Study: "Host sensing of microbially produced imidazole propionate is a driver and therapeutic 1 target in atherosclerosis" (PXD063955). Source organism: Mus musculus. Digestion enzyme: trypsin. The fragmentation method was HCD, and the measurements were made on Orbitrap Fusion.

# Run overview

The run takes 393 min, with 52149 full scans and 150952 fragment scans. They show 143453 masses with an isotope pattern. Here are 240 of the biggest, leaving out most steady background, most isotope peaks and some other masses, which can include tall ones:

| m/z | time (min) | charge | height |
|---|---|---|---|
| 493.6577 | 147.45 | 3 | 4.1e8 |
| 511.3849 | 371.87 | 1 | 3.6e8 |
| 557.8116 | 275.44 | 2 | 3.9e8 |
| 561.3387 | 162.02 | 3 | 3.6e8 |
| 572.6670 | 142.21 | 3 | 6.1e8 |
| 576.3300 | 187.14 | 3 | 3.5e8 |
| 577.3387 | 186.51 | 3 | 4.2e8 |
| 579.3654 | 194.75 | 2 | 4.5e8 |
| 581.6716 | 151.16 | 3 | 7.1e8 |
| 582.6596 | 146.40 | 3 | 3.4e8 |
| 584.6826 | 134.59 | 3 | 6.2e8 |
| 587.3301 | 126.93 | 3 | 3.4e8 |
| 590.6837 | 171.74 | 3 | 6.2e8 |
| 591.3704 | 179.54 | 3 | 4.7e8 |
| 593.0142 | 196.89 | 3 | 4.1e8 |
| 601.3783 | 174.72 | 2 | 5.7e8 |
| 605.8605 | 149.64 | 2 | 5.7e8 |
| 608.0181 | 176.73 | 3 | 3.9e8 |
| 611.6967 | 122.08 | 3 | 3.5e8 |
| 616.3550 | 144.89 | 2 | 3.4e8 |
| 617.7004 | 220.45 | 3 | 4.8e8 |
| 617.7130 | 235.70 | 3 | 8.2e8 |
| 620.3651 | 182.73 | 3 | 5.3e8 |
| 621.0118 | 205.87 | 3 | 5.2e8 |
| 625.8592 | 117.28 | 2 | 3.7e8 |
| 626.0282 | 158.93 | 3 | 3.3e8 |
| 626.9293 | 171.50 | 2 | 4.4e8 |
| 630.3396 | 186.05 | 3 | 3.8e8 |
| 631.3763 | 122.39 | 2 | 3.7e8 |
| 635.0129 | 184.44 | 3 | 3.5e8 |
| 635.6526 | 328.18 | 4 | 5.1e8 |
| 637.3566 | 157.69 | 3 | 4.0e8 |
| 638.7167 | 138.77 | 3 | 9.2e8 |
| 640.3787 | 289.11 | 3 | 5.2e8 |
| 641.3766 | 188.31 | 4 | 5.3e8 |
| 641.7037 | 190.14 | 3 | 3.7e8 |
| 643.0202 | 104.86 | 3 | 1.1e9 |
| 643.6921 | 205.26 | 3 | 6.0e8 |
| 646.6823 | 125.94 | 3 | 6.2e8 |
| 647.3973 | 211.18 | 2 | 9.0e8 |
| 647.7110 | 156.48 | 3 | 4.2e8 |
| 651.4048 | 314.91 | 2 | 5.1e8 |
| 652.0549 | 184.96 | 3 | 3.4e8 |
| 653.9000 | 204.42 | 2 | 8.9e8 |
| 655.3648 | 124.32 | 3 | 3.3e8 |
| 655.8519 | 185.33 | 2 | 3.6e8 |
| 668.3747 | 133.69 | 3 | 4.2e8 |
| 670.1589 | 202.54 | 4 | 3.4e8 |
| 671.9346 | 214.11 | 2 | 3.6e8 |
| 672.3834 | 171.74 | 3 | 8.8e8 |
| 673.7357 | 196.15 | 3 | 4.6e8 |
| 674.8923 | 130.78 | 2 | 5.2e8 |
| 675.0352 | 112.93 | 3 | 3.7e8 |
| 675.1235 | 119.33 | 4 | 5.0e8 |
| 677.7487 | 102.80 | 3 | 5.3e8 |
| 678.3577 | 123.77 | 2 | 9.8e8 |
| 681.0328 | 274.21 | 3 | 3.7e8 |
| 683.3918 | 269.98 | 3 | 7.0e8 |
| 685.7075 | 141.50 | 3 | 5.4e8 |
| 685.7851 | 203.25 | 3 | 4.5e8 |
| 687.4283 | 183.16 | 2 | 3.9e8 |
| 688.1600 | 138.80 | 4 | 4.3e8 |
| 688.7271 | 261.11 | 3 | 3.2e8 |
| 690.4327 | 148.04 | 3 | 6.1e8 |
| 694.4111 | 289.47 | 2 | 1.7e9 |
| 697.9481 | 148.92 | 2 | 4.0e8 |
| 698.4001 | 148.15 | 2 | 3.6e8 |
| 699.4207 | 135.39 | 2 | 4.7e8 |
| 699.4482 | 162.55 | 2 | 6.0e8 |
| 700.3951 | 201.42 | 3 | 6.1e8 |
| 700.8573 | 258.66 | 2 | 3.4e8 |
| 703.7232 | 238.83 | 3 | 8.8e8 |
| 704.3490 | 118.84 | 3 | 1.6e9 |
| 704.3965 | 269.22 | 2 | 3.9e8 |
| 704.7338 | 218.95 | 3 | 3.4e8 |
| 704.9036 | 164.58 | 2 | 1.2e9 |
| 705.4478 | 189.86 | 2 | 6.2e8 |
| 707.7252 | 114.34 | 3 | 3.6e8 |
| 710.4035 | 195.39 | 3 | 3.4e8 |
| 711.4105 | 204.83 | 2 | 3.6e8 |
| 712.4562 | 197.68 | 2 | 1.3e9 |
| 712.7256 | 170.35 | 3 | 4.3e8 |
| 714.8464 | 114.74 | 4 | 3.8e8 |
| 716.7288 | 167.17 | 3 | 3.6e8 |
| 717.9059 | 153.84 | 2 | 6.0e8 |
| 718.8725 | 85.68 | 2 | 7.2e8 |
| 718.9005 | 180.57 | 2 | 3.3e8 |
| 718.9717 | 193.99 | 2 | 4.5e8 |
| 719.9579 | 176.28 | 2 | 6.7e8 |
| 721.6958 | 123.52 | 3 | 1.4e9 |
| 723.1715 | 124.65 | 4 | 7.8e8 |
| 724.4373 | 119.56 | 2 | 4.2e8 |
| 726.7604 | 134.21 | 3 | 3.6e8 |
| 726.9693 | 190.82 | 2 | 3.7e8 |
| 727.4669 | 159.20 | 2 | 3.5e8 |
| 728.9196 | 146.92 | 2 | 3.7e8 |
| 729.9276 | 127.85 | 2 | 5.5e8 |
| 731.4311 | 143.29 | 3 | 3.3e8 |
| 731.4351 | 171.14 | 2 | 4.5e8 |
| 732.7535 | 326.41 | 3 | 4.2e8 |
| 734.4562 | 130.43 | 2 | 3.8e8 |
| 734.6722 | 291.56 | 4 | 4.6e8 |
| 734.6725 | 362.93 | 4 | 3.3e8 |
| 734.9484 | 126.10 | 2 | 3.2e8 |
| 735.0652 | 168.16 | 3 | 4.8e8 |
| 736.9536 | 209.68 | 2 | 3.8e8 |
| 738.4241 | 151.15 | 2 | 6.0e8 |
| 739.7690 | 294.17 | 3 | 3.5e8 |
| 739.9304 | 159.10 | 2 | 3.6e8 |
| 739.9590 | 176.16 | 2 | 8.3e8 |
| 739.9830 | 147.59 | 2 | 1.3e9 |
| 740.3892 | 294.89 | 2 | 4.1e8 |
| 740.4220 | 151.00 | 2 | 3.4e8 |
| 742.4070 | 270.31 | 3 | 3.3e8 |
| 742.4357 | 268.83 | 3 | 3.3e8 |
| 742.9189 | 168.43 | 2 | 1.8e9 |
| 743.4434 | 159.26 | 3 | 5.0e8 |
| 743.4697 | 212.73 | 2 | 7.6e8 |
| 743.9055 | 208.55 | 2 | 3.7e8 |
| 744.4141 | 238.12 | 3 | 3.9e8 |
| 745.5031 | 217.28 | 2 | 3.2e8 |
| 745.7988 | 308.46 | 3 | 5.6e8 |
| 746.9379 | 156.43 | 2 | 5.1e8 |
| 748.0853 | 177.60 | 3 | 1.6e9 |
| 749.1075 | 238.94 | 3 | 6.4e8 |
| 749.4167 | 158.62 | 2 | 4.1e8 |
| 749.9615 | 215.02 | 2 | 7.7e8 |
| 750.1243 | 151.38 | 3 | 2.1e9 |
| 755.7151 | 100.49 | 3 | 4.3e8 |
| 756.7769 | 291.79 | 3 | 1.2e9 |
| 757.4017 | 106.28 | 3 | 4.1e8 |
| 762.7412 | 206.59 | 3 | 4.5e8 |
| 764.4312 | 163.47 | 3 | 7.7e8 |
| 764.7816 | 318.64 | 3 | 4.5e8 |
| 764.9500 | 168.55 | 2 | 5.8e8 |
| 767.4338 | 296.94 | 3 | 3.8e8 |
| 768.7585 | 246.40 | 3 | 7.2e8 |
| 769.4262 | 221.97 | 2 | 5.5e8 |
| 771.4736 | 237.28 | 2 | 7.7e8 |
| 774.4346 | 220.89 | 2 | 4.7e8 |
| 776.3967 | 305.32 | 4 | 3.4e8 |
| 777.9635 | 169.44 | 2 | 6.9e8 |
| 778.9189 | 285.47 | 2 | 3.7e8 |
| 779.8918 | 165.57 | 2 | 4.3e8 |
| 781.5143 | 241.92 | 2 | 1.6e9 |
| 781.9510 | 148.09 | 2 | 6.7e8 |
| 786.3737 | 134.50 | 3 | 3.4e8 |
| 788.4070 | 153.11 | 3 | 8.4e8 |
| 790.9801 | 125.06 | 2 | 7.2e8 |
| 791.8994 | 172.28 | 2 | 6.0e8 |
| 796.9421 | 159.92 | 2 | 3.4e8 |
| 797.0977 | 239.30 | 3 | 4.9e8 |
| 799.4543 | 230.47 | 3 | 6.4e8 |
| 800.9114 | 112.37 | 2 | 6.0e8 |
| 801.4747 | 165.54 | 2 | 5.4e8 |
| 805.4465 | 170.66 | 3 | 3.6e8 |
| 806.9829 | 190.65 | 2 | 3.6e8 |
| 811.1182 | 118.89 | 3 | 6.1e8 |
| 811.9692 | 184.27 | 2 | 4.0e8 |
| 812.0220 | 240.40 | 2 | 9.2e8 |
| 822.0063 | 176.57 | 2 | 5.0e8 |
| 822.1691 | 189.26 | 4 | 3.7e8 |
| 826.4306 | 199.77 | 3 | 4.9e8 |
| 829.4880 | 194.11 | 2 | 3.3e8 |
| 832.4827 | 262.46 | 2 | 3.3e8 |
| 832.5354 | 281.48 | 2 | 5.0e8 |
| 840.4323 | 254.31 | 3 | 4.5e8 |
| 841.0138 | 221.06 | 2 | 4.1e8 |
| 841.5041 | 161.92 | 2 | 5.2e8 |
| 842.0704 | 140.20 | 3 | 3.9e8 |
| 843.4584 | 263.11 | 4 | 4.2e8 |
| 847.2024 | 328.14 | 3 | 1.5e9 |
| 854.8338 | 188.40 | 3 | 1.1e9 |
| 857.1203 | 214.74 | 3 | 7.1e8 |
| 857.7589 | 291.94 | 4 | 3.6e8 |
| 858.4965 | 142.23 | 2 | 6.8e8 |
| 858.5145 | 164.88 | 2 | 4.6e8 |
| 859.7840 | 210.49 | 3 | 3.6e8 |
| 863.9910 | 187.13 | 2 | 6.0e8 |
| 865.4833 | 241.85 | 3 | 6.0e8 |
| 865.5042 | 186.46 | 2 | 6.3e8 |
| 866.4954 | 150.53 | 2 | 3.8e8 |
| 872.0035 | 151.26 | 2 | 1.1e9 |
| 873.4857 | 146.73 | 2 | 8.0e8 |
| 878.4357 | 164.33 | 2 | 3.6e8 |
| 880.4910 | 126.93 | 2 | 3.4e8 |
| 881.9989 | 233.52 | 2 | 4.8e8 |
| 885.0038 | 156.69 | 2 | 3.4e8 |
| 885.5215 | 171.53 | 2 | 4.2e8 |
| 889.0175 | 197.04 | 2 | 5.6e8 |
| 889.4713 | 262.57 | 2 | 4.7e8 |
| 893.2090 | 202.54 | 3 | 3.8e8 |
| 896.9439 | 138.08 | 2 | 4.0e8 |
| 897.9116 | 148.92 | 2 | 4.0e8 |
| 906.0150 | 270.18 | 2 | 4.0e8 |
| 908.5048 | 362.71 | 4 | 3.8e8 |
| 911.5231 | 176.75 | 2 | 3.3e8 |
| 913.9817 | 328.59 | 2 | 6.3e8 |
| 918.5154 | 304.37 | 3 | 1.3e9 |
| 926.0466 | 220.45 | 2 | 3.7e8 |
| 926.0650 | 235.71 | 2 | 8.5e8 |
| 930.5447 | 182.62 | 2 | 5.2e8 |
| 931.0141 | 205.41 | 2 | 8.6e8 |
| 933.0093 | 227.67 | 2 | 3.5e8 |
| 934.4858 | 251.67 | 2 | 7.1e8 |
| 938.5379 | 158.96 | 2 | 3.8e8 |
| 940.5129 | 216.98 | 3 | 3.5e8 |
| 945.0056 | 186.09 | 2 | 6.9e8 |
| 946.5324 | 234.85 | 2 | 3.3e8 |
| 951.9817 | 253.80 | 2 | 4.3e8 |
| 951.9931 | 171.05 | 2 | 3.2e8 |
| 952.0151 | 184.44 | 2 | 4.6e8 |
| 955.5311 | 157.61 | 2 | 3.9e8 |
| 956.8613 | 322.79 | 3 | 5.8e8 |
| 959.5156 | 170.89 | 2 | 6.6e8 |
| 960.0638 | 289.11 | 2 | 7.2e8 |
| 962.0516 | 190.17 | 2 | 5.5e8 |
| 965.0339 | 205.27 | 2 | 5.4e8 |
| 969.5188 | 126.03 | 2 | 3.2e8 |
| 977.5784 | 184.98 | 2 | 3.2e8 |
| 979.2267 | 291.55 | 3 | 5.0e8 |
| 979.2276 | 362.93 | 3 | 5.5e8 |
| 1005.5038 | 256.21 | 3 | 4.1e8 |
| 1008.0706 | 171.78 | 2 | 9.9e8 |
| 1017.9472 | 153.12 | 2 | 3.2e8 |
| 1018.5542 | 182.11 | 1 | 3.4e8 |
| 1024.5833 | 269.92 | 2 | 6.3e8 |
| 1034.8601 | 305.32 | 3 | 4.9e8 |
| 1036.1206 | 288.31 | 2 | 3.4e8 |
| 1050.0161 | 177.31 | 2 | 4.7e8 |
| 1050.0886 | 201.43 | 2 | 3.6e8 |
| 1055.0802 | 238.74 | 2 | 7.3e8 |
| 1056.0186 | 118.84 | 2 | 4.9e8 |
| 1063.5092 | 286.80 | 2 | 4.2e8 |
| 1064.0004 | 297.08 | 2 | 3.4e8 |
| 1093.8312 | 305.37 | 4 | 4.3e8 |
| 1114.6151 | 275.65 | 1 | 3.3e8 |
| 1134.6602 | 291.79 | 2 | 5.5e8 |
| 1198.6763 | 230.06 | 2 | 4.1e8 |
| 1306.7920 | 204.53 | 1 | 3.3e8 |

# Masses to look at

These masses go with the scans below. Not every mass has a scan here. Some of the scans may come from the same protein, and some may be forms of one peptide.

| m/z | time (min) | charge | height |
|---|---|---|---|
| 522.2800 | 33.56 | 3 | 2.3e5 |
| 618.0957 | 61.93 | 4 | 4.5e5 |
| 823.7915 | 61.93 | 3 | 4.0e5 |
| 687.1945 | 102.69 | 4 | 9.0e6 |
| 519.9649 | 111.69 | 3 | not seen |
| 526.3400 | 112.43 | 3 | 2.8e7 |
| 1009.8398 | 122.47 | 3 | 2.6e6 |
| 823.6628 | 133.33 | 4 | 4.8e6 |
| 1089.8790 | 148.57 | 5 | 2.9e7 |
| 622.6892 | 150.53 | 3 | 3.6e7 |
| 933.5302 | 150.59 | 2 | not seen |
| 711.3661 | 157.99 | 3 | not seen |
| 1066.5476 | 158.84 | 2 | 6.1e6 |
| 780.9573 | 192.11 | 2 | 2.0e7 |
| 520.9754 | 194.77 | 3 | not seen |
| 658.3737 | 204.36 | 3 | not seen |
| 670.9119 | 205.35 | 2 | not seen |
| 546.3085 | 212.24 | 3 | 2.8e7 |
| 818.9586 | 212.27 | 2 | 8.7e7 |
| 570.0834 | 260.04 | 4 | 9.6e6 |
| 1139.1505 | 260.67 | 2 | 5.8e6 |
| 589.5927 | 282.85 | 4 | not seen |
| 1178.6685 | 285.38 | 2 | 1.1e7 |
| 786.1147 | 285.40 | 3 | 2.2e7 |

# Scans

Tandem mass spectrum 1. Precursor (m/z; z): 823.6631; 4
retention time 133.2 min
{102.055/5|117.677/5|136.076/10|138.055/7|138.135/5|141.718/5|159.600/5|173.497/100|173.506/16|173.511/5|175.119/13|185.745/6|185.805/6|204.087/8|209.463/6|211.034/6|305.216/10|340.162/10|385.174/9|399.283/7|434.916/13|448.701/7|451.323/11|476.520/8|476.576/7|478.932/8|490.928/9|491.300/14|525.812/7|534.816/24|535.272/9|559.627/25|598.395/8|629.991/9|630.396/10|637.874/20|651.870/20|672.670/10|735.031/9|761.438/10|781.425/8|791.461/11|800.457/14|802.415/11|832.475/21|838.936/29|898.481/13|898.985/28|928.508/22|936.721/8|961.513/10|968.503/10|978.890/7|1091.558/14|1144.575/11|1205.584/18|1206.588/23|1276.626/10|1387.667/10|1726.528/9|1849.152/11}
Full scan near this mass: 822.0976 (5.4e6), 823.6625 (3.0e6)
Matched peaks:
y1 +R: 175.119
y5: 630.396
y6 +M: 761.438
y7 +A: 832.475
y8 +E: 961.513
y10 +DE: 1205.584
y11 +A: 1276.626
b3^2 +(+304.21)-EK(+304.21)D: 491.300
b4^2 +S: 534.816
b6^2 +PH: 651.870
b6^3: 434.916
b8^2 +MQ: 781.425
b9^2 +D: 838.936
b9^3: 559.627
b11^3 +PN: 629.991
b12^3 +Q: 672.670
y12-17: 1387.667
b4-18^2: 525.812
int. PNQ: 340.162
imm(E): 102.055
tag ion: 305.216
y10 13C: 1206.588
Candidate sequences:
* (+304.21)-EK(+304.21)DSPHMQDPNQADEEAMTQIIR: 99%

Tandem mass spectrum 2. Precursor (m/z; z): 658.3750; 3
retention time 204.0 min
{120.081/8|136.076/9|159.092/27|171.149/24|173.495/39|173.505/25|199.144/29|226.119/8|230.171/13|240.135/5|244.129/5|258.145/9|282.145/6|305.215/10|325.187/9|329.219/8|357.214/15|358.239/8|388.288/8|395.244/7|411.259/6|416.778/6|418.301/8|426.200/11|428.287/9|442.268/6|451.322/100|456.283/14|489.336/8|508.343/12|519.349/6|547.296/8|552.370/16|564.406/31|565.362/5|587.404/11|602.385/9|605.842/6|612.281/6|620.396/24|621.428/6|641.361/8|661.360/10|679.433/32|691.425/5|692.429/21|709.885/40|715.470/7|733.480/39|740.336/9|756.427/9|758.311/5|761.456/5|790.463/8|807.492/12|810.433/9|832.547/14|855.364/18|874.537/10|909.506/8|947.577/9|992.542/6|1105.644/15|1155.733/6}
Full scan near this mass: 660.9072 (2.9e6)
Matched peaks:
y1 +K(+304.21): 451.322
y2 +L: 564.406
y3 +D: 679.433
y4 +Q: 807.492
y9^2: 661.360
y10^2 +P: 709.885
b2 +VV: 199.144
b5 +VSG: 442.268
y4-17: 790.463
y4-18^2: 395.244
a2: 171.149
int. VSG-18: 226.119
int. SGL-18: 240.135
int. VSG: 244.129
int. SGL: 258.145
int. PPS: 282.145
int. VSGL: 357.214
int. PPSGS: 426.200
int. PPSGSW: 612.281
imm(W): 159.092
tag ion: 305.215
Candidate sequences:
* VVVSGLPPSGSWQDLK(+304.21): 99%

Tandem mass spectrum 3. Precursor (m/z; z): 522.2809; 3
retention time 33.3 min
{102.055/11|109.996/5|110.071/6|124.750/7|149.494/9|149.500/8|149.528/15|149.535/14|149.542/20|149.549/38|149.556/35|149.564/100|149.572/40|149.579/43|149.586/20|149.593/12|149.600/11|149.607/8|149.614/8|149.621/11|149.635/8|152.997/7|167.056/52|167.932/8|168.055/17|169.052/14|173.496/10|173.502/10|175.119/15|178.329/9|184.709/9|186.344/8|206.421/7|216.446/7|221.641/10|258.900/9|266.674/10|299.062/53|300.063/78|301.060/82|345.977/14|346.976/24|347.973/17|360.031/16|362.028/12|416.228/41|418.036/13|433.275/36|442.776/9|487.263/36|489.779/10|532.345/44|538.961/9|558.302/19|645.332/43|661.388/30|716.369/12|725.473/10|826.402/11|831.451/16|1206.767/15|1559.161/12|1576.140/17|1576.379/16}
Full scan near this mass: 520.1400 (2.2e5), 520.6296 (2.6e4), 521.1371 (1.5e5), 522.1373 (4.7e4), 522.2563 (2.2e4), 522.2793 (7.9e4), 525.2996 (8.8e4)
Matched peaks:
y1 +R: 175.119
y4 +GPS: 416.228
y5 +A: 487.263
y6 +A: 558.302
y7 +S: 645.332
y8 +A: 716.369
b1 +(+304.21)-Q: 433.275
b2 +V: 532.345
b3 +E: 661.388
b5-18: 831.451
imm(E): 102.055
Candidate sequences:
* (+304.21)-QVESTASAAGPSR: 99%

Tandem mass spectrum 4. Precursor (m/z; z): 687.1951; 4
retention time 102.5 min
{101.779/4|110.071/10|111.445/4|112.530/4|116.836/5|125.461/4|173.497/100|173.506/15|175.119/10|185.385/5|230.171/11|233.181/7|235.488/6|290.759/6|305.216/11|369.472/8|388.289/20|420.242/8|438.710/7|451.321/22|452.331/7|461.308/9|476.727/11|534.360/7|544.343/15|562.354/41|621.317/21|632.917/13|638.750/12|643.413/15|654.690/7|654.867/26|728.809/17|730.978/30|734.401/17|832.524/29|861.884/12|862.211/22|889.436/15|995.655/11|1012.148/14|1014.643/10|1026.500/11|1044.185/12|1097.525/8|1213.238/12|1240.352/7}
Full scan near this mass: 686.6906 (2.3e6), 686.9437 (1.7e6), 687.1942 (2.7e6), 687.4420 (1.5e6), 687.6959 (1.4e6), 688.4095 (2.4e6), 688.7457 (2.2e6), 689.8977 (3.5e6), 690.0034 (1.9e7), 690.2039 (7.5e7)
Matched peaks:
y1 +K(+304.21): 451.321
y5: 832.524
y6^2 +K(+304.21): 632.917
y8^2 +PV: 730.978
y10^2 +PK(+304.21): 995.655
y11^2 +P: 1044.185
y12^3 +P: 728.809
b2 +(+42.01)-SK(+304.21): 562.354
b6^2: 643.413
b9^3 +PVK(+304.21): 638.750
b2-18: 544.343
a2: 534.360
tag ion: 305.216
Candidate sequences:
* (+42.01)-SK(+304.21)PPPK(+304.21)PVK(+304.21)PGQVK(+304.21): 99%

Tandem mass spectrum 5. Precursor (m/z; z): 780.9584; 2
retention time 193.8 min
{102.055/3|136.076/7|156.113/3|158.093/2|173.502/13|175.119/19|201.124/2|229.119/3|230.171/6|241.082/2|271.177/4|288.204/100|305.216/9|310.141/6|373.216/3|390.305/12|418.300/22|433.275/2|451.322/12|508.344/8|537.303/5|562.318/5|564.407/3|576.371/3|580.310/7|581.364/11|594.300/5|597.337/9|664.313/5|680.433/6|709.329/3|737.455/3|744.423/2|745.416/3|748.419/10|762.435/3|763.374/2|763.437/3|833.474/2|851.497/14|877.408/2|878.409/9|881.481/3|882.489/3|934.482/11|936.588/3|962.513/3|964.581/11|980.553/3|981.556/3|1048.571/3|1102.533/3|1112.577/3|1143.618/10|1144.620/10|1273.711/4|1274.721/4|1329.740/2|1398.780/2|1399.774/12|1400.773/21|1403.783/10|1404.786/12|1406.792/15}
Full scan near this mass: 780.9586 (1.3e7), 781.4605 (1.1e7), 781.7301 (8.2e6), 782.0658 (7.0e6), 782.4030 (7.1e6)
Matched peaks:
y1 +R: 175.119
y2 +I: 288.204
y5 +PPD: 597.337
y8 +GNL: 881.481
y9 +V: 980.553
y10 +Y: 1143.618
b1 +(+304.21)-I: 418.300
b2 +Y: 581.364
b3 +V: 680.433
b4 +G: 737.455
b5 +N: 851.497
b6 +L: 964.581
b9 +PPD: 1273.711
y1-17: 158.093
y2-17: 271.177
y5-17: 580.310
a1: 390.305
a6: 936.588
int. DI-28: 201.124
int. DI: 229.119
int. PPD: 310.141
imm(Y): 136.076
tag ion: 305.216
y9 13C: 981.556
y10 13C: 1144.620
b9 13C: 1274.721
Candidate sequences:
* (+304.21)-IYVGNLPPDIR: 99%

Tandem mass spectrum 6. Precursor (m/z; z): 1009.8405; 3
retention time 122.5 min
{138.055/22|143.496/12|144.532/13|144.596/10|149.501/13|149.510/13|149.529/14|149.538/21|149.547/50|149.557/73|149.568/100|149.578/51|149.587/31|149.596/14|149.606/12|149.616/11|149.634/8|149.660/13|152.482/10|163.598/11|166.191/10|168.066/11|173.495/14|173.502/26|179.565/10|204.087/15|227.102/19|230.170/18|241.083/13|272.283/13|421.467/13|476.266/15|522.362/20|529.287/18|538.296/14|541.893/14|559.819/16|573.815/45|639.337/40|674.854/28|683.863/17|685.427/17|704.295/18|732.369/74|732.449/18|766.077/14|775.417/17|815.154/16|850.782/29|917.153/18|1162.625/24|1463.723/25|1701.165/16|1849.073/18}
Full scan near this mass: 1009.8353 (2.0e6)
Matched peaks:
y6: 704.295
b7^2: 538.296
b8^2 +A: 573.815
b9^2 +M: 639.337
b10^2 +A: 674.854
b11 +N(+0.98): 1463.723
b11^2: 732.369
b16^2: 1162.625
b7-18^2: 529.287
Candidate sequences:
* (+304.21)-RLNEGNSAMAN(+0.98)GIEK(+304.21)EPEAQEM: 85%
* something else: 15%

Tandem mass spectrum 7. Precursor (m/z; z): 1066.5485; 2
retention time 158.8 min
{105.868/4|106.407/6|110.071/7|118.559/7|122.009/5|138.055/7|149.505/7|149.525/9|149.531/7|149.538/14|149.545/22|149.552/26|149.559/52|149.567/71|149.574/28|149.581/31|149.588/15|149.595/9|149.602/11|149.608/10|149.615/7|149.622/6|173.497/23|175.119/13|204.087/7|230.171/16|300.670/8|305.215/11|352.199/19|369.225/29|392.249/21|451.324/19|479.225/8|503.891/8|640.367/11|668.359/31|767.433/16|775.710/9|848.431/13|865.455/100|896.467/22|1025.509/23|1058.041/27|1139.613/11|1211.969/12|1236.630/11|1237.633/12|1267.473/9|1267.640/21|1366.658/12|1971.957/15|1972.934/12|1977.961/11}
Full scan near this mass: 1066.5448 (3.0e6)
Matched peaks:
y1 +R: 175.119
y3 +PP: 369.225
y8: 865.455
y11 +EIE: 1236.630
b1 +(+304.21)-S: 392.249
b3 +FE: 668.359
b4 +V: 767.433
b5 +E: 896.467
b6 +E: 1025.509
b8 +IE: 1267.640
y3-17: 352.199
y8-17: 848.431
a3: 640.367
prec-17^2: 1058.041
tag ion: 305.215
y11 13C: 1237.633
Candidate sequences:
* (+304.21)-SFEVEEIEPPNSTPPR: 99%

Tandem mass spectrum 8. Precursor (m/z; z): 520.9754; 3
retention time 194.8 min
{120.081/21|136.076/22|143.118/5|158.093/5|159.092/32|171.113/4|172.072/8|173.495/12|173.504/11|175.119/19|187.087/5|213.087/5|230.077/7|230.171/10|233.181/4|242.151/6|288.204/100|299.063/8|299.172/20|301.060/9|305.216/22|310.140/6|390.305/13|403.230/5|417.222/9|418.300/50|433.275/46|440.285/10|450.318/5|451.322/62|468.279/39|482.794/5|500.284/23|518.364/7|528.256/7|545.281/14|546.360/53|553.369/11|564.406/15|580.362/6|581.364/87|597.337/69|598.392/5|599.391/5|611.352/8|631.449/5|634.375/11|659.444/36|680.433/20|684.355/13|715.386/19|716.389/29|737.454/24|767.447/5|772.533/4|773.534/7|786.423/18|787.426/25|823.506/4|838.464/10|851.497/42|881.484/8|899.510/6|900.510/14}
The same neutral mass as scan 5, at another charge. The peaks in common include scan 5's b2, b3, b4, b5, y1, y2, y5 and y8.
Matched peaks:
y1 +R: 175.119
y2 +I: 288.204
y3 +D: 403.230
y4 +P: 500.284
y5 +P: 597.337
y5^2: 299.172
y8 +GNL: 881.484
b1 +(+304.21)-I: 418.300
b2 +Y: 581.364
b3 +V: 680.433
b4 +G: 737.454
b5 +N: 851.497
y1-17: 158.093
a1: 390.305
a2: 553.369
a5: 823.506
int. GN: 172.072
int. PD: 213.087
int. PPD: 310.140
imm(Y): 136.076
tag ion: 305.216
Candidate sequences:
* (+304.21)-IYVGNLPPDIR: 99%
Probable second peptide in the scan: (+304.21)-QLLLAGLQNAGR (3+, m/z 519.98): y4 417.222, y5 545.281, b2 546.360, b3 659.444, y7 715.386, b4 772.533, y8 786.423, y9 899.510

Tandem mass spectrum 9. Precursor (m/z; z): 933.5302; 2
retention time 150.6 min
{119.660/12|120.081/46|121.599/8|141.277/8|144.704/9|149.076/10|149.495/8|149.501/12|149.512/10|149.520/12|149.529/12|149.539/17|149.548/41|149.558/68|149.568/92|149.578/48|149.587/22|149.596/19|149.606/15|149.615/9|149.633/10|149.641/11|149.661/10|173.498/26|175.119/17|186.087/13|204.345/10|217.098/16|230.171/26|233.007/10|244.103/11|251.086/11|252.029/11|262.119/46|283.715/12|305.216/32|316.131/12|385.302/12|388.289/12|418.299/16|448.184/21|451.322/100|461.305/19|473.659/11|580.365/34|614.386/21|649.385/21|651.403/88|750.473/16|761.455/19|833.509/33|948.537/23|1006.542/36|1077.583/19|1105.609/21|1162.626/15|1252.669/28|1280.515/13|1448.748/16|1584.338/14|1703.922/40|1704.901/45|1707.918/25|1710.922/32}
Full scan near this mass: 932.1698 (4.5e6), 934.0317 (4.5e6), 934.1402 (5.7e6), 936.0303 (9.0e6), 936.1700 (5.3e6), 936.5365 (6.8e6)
Matched peaks:
y1 +K(+304.21): 451.322
y2 +Y: 614.386
y3 +F: 761.455
b3 +TK(+304.21)D: 649.385
b6 +IED: 1006.542
b7 +V: 1105.609
b8 +F: 1252.669
imm(F): 120.081
tag ion: 305.216
Candidate sequences:
* TK(+304.21)DIEDVFYK(+304.21): 99%

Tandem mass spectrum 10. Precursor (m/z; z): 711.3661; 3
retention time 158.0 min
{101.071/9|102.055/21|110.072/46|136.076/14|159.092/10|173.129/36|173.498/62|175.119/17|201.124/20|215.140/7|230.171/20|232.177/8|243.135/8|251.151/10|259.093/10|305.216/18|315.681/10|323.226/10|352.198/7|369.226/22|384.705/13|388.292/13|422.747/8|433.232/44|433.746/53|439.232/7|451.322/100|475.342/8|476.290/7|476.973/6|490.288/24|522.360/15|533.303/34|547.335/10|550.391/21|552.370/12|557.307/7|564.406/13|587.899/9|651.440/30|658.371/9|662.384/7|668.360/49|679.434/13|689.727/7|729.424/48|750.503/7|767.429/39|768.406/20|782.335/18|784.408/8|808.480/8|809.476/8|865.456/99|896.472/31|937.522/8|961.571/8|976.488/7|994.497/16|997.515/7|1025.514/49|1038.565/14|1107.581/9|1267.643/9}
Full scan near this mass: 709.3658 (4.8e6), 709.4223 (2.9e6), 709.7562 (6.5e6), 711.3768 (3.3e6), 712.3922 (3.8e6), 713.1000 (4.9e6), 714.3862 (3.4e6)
The same neutral mass as scan 7, in a different charge state. The peaks in common include that scan's b3, b4, b5, b6, b8, y1, y3 and y8.
Matched peaks:
y1 +R: 175.119
y3 +PP: 369.226
y5 +ST: 557.307
y7 +PN: 768.406
y7^2: 384.705
y8 +P: 865.456
y8^2: 433.232
y9 +E: 994.497
y10 +I: 1107.581
b3 +(+304.21)-SFE: 668.360
b4 +V: 767.429
b5 +E: 896.472
b6 +E: 1025.514
b8 +IE: 1267.643
y3-17: 352.198
y9-18: 976.488
a6: 997.515
imm(E): 102.055
tag ion: 305.216
Candidate sequences:
* (+304.21)-SFEVEEIEPPNSTPPR: 99%
Probable second peptide in the scan: (+304.21)-NNPVHLITEEDLK(+304.21) (3+, m/z 710.74): y1 451.322, b2 533.303, y2 564.406, y3 679.434, b4 729.424, y4 808.480, y5 937.522, y6 1038.565

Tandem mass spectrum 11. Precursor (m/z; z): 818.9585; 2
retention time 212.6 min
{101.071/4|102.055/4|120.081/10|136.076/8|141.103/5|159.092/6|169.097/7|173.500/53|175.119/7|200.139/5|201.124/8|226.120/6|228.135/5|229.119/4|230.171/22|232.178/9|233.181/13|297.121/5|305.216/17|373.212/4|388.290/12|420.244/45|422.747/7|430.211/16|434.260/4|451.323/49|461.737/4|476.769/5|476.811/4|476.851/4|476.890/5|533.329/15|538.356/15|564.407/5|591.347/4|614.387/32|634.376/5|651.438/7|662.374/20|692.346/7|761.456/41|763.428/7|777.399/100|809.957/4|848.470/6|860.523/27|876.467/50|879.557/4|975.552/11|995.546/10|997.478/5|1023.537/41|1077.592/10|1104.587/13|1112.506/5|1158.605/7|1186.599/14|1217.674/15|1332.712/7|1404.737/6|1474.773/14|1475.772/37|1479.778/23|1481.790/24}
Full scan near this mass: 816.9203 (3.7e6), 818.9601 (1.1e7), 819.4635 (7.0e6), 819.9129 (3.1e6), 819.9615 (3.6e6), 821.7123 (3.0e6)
Compared with scan 9, this peptide measures about 229.14 Da lighter. Shared peaks include that scan's y1, y2 and y3. Moved by the same mass: scan 9's b3 to 420.244 (b1 here), b6 to 777.399 (b4 here), b7 to 876.467 (b5 here), b8 to 1023.537 (b6 here).
Matched peaks:
y1 +K(+304.21): 451.323
y2 +Y: 614.387
y3 +F: 761.456
y4 +V: 860.523
y5 +D: 975.552
y6 +E: 1104.587
y7 +I: 1217.674
b1 +(+304.21)-D: 420.244
b2 +I: 533.329
b3 +E: 662.374
b4 +D: 777.399
b5 +V: 876.467
b6 +F: 1023.537
b7 +Y: 1186.599
a3: 634.376
a5: 848.470
a6: 995.546
a7: 1158.605
prec-18^2: 809.957
imm(E): 102.055
imm(F): 120.081
imm(Y): 136.076
tag ion: 305.216
Candidate sequences:
* (+304.21)-DIEDVFYK(+304.21): 99%

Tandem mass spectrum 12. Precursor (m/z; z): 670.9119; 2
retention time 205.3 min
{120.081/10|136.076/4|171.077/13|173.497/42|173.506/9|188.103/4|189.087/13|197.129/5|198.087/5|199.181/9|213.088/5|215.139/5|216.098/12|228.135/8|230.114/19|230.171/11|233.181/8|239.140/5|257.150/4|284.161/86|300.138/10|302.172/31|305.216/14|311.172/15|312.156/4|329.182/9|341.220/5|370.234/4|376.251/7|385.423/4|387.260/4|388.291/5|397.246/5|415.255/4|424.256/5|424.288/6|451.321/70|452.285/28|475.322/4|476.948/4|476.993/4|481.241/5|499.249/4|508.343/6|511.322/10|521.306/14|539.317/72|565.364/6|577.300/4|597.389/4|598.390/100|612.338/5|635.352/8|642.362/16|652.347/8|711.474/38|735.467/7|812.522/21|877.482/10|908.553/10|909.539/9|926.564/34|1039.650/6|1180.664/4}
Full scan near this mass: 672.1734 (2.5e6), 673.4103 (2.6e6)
Matched peaks:
y1 +K(+304.21): 451.321
y2 +F: 598.390
y3 +L: 711.474
y4 +T: 812.522
y5 +N: 926.564
y6 +I: 1039.650
b2 +ST: 189.087
b3 +L: 302.172
b4 +I: 415.255
y5-18: 908.553
y5-17: 909.539
y6-18^2: 511.322
b2-18: 171.077
b3-18: 284.161
b4-18: 397.246
b6-18: 612.338
a4: 387.260
int. NT-28: 188.103
int. TL-18: 197.129
int. NT-18: 198.087
int. TL: 215.139
int. NT: 216.098
int. IN: 228.135
int. INT-18: 311.172
int. INT: 329.182
int. LIN: 341.220
imm(F): 120.081
tag ion: 305.216
Candidate sequences:
* STLINTLFK(+304.21): 99%

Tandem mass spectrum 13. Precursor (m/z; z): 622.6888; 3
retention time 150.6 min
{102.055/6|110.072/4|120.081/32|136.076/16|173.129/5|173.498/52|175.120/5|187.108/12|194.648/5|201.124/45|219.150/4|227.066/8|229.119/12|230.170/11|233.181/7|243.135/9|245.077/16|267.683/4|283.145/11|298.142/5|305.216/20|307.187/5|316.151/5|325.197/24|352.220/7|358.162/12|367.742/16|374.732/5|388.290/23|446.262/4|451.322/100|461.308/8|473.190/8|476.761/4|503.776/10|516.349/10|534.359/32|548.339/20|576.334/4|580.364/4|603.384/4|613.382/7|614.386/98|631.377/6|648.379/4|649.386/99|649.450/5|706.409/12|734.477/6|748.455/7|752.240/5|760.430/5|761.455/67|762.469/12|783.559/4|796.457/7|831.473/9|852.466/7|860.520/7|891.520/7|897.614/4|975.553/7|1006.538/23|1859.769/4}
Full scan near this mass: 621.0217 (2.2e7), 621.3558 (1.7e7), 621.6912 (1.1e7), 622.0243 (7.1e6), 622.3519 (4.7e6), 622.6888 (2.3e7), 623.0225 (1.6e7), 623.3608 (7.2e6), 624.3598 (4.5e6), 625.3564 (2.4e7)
The same neutral mass as scan 9, in a different charge state and at about the same time. Shared peaks include that scan's b3, b6, y1, y2 and y3.
Matched peaks:
y1 +K(+304.21): 451.322
y2 +Y: 614.386
y3 +F: 761.455
y4 +V: 860.520
y5 +D: 975.553
b2 +TK(+304.21): 534.359
b2^2: 267.683
b3 +D: 649.386
b3^2: 325.197
b4 +I: 762.469
b5 +E: 891.520
b5^2: 446.262
b6 +D: 1006.538
b6^2: 503.776
b2-18: 516.349
b3-18: 631.377
a4: 734.477
int. DI-28: 201.124
int. ED-18: 227.066
int. DI: 229.119
int. IE: 243.135
int. ED: 245.077
int. DIE: 358.162
int. DIED: 473.190
int. K(+304.21)D: 548.339
imm(E): 102.055
imm(F): 120.081
imm(Y): 136.076
tag ion: 305.216
Candidate sequences:
* TK(+304.21)DIEDVFYK(+304.21): 99%

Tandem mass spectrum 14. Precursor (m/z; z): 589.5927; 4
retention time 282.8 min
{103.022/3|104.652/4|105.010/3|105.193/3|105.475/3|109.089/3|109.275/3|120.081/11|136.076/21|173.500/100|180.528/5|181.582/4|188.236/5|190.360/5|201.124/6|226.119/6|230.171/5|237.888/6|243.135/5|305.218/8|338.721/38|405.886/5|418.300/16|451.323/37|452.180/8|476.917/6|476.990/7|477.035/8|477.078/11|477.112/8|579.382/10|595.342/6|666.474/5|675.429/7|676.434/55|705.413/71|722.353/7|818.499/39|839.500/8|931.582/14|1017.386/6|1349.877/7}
Matched peaks:
y1 +K(+304.21): 451.323
y2 +Q: 579.382
y3 +P: 676.434
y3^2: 338.721
y4 +Y: 839.500
b1 +(+304.21)-I: 418.300
b4 +TAD: 705.413
b5 +L: 818.499
b6 +L: 931.582
int. LS: 201.124
int. PQ: 226.119
imm(Y): 136.076
tag ion: 305.218
Candidate sequences:
* (+304.21)-ITADLLSNGIDVYPQK(+304.21): 99%

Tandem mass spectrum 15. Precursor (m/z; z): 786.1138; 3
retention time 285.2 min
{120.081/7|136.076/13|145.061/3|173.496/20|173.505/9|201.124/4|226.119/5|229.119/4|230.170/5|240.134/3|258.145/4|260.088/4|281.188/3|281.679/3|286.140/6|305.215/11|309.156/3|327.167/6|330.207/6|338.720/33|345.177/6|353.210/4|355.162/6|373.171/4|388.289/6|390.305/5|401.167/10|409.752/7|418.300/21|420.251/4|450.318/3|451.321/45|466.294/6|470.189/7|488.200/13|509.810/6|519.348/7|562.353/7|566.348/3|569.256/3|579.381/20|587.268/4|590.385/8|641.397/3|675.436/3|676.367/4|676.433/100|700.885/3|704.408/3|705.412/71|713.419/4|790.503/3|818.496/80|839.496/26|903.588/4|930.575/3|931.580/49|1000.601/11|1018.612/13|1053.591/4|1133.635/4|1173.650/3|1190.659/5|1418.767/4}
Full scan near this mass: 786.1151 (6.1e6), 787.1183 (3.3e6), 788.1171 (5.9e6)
Against scan 14, the neutral mass is about 0.98 Da heavier. The peaks in common include that scan's b4, b5, b6, y1, y2, y3, y3^2 and y4.
Matched peaks:
y1 +K(+304.21): 451.321
y2 +Q: 579.381
y3 +P: 676.433
y3^2: 338.720
y4 +Y: 839.496
y4^2: 420.251
y6 +DV: 1053.591
b1 +(+304.21)-I: 418.300
b2 +T: 519.348
b3 +A: 590.385
b4 +D: 705.412
b5 +L: 818.496
b6 +L: 931.580
b7 +S: 1018.612
b8 +N(+0.98): 1133.635
b9 +G: 1190.659
b11 +ID: 1418.767
y2-17: 562.353
y2-17^2: 281.679
y3-17^2: 330.207
b7-18: 1000.601
a1: 390.305
a5: 790.503
a6: 903.588
int. LS: 201.124
int. PQ: 226.119
int. DL: 229.119
int. SN(+0.98)G: 260.088
int. N(+0.98)GI: 286.140
int. LSN(+0.98)G: 373.171
int. N(+0.98)GID: 401.167
imm(Y): 136.076
tag ion: 305.215
Candidate sequences:
* (+304.21)-ITADLLSN(+0.98)GIDVYPQK(+304.21): 98%

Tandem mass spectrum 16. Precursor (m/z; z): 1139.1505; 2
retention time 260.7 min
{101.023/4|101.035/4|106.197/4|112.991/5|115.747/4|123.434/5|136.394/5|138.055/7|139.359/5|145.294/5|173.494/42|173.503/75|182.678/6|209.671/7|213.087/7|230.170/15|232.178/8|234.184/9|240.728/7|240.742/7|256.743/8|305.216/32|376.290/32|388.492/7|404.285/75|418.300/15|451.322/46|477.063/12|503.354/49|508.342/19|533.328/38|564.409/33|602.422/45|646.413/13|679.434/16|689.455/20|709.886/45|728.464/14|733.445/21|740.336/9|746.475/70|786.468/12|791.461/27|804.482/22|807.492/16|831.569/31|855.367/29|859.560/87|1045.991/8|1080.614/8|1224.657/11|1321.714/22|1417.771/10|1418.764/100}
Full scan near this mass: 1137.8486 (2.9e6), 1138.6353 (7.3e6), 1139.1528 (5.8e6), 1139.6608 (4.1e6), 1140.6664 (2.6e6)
Against scan 2, this peptide measures about 304.18 Da heavier. The peaks in common include that scan's y1, y2, y3, y4 and y10^2.
Matched peaks:
y1 +K(+304.21): 451.322
y2 +L: 564.409
y3 +D: 679.434
y4 +Q: 807.492
y6 +SW: 1080.614
y8 +SG: 1224.657
y9 +P: 1321.714
y10 +P: 1418.764
y10^2: 709.886
b1 +(+304.21)-V: 404.285
b2 +V: 503.354
b3 +V: 602.422
b4 +S: 689.455
b5 +G: 746.475
b6 +L: 859.560
b5-18: 728.464
a1: 376.290
a6: 831.569
tag ion: 305.216
Candidate sequences:
* (+304.21)-VVVSGLPPSGSWQDLK(+304.21): 90%

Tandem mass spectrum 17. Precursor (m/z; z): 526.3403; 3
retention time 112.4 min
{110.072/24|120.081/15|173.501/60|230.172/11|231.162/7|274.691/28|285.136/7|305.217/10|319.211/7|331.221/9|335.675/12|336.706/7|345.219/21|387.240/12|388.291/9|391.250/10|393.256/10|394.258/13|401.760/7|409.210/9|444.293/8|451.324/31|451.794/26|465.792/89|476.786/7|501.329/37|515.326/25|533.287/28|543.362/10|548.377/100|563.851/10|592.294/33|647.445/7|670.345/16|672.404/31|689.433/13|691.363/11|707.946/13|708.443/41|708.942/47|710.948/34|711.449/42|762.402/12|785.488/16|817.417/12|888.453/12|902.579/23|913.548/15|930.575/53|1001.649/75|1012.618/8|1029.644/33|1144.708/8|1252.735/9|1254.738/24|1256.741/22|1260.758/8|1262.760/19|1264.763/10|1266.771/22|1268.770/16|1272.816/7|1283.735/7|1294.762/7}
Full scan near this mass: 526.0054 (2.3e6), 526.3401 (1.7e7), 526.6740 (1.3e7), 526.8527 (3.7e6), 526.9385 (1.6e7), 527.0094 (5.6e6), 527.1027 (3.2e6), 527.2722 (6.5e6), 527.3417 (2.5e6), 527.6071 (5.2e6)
Matched peaks:
y1 +K(+304.21): 451.324
y2 +P: 548.377
y2^2: 274.691
y3 +V: 647.445
b1^2 +(+304.21)-R: 231.162
b3 +VE: 689.433
b3^2: 345.219
b4^2 +I: 401.760
b5 +Q: 930.575
b5^2: 465.792
b6 +V: 1029.644
b6^2: 515.326
b7^2 +P: 563.851
b2-17: 543.362
b3-17: 672.404
b3-17^2: 336.706
b4-17: 785.488
b5-17: 913.548
b6-17: 1012.618
a5: 902.579
a6: 1001.649
tag ion: 305.217
Candidate sequences:
* (+304.21)-RVEIQVPK(+304.21): 99%

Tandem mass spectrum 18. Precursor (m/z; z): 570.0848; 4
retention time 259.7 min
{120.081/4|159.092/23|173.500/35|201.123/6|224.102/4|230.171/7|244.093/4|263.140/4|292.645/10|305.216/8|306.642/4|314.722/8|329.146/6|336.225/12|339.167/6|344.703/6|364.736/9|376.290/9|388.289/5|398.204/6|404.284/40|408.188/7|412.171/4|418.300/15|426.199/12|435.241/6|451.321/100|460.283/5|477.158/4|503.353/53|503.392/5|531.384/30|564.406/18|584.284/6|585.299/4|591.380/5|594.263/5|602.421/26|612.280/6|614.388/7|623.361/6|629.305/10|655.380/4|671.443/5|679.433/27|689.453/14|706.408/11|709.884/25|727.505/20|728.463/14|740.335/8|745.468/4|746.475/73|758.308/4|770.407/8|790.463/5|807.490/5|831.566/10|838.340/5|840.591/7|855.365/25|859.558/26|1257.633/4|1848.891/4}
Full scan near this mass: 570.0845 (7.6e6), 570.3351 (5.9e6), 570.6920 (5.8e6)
The same neutral mass as scan 16, at another charge. The peaks in common include that scan's b4, b5, b6, y1, y2, y3, y4 and y10^2.
Matched peaks:
y1 +K(+304.21): 451.321
y2 +L: 564.406
y3 +D: 679.433
y4 +Q: 807.490
y10^2: 709.884
b1 +(+304.21)-V: 404.284
b2 +V: 503.353
b3 +V: 602.421
b4 +S: 689.453
b5 +G: 746.475
b6 +L: 859.558
y4-17: 790.463
b4-18: 671.443
b5-18: 728.463
a1: 376.290
a6: 831.566
int. QD: 244.093
int. PSGS: 329.146
int. PPSG: 339.167
int. PPSGS: 426.199
int. PPSGSW: 612.280
imm(W): 159.092
tag ion: 305.216
Candidate sequences:
* (+304.21)-VVVSGLPPSGSWQDLK(+304.21): 99%

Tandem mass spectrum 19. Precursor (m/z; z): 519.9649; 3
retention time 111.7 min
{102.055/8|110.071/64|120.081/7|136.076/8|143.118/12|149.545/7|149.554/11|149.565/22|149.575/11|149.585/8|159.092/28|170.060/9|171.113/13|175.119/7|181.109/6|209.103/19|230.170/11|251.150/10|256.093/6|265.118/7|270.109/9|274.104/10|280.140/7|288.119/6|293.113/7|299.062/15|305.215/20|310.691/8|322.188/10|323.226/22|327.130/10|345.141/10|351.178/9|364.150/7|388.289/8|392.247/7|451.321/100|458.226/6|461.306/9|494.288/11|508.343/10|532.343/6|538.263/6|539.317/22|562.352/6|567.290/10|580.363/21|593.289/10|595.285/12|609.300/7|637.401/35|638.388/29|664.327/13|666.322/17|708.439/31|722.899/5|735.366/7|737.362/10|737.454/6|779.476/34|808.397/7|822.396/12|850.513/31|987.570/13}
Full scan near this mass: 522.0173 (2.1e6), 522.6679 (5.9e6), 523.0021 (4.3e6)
Matched peaks:
y1 +K(+304.21): 451.321
y2 +W: 637.401
y3 +A: 708.439
y4 +A: 779.476
y5 +A: 850.513
y6 +H: 987.570
y6^2: 494.288
y11^2: 722.899
b2 +LG: 171.113
b5 +DTA: 458.226
y2-17^2: 310.691
a2: 143.118
int. HA-28: 181.109
int. HA: 209.103
int. LH: 251.150
int. GDT-18: 256.093
int. DTA-18: 270.109
int. GDT: 274.104
int. HAA: 280.140
int. DTA: 288.119
int. ALH: 322.188
int. GDTA: 345.141
int. HAAA: 351.178
imm(H): 110.071
imm(W): 159.092
tag ion: 305.215
Candidate sequences:
* LGDTALHAAAWK(+304.21): 99%

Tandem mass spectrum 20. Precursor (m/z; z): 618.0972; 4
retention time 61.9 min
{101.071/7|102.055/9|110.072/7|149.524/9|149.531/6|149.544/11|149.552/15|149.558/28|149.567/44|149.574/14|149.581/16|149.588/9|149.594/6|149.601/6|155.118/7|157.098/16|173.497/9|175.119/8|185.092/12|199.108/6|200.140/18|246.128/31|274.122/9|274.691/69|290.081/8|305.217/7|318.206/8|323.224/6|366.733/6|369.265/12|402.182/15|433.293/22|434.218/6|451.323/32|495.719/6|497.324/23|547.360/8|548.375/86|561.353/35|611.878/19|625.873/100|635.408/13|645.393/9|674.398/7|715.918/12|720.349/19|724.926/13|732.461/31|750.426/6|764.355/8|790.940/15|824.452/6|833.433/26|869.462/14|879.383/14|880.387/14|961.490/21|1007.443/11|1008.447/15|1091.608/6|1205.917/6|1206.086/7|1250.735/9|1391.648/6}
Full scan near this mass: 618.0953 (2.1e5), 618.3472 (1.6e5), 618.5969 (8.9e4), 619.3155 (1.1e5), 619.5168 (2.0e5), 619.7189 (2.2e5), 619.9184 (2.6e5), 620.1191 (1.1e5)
Matched peaks:
y1 +K(+304.21): 451.323
y2 +P: 548.375
y2^2: 274.691
y3 +S: 635.408
y3^2: 318.206
y4 +P: 732.461
y4^2: 366.733
b1^2 +(+304.21)-K(+304.21): 369.265
b2^2 +Q: 433.293
b3^2 +Q: 497.324
b4^2 +Q: 561.353
b5 +E: 1250.735
b5^2: 625.873
b6^2 +P: 674.398
b7^2 +T: 724.926
b9^2 +C(+57.02)E: 869.462
b7-18^2: 715.918
int. PS-28: 157.098
int. PS: 185.092
int. PT: 199.108
int. C(+57.02)E: 290.081
imm(Q): 101.071
imm(E): 102.055
tag ion: 305.217
Candidate sequences:
* (+304.21)-K(+304.21)QQQEPTC(+57.02)EPSPK(+304.21): 99%

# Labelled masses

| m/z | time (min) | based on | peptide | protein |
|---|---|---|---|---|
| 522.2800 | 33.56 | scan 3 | (+304.21)-QVESTASAAGPSR | Septin9 |
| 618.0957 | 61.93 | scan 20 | (+304.21)-K(+304.21)QQQEPTC(+57.02)EPSPK(+304.21) | Hmga2 |
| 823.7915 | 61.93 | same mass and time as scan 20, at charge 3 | (+304.21)-K(+304.21)QQQEPTC(+57.02)EPSPK(+304.21) | Hmga2 |
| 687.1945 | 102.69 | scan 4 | (+42.01)-SK(+304.21)PPPK(+304.21)PVK(+304.21)PGQVK(+304.21) | Ostf1 |
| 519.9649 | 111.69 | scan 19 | LGDTALHAAAWK(+304.21) | Ostf1 |
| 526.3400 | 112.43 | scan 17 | (+304.21)-RVEIQVPK(+304.21) | Septin9 |
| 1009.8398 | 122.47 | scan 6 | (+304.21)-RLNEGNSAMAN(+0.98)GIEK(+304.21)EPEAQEM | Septin9 |
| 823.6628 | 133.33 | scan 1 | (+304.21)-EK(+304.21)DSPHMQDPNQADEEAMTQIIR | Nfya |
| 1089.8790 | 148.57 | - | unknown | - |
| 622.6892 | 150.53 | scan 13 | TK(+304.21)DIEDVFYK(+304.21) | Srsf1 |
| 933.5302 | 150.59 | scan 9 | TK(+304.21)DIEDVFYK(+304.21) | Srsf1 |
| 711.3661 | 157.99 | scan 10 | (+304.21)-SFEVEEIEPPNSTPPR | Septin9 |
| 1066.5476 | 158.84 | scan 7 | (+304.21)-SFEVEEIEPPNSTPPR | Septin9 |
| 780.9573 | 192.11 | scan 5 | (+304.21)-IYVGNLPPDIR | Srsf1 |
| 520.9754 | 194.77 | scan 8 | (+304.21)-IYVGNLPPDIR | Srsf1 |
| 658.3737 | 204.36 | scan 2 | VVVSGLPPSGSWQDLK(+304.21) | Srsf1 |
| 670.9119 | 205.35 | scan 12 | STLINTLFK(+304.21) | Septin9 |
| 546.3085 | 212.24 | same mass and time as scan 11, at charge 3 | (+304.21)-DIEDVFYK(+304.21) | Srsf1 |
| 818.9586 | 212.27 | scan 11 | (+304.21)-DIEDVFYK(+304.21) | Srsf1 |
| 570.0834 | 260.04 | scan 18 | (+304.21)-VVVSGLPPSGSWQDLK(+304.21) | Srsf1 |
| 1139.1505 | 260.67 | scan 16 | (+304.21)-VVVSGLPPSGSWQDLK(+304.21) | Srsf1 |
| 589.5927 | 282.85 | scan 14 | (+304.21)-ITADLLSNGIDVYPQK(+304.21) | Septin9 |
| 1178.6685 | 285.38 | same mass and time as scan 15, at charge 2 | (+304.21)-ITADLLSN(+0.98)GIDVYPQK(+304.21) | Septin9 |
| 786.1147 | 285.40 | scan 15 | (+304.21)-ITADLLSN(+0.98)GIDVYPQK(+304.21) | Septin9 |

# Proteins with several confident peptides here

- Scans 2, 5, 8, 9, 11, 13, 16 and 18: 4 peptides of Serine/arginine-rich splicing factor 1 (Srsf1, Q6PDM2). These scans cover residues 18-38 and 123-138 of its 248 residues.
- Scans 3, 6, 7, 10, 12, 14, 15 and 17: 6 peptides of Septin-9 (Septin9, Q80UG5). These scans cover residues 30-45, 118-130, 188-195, 310-318, 459-474 and 562-583 of its 583 residues.
- Scans 4 and 19: 2 peptides of Osteoclast-stimulating factor 1 (Ostf1, Q62422). These scans cover residues 2-15 and 139-150 of its 215 residues.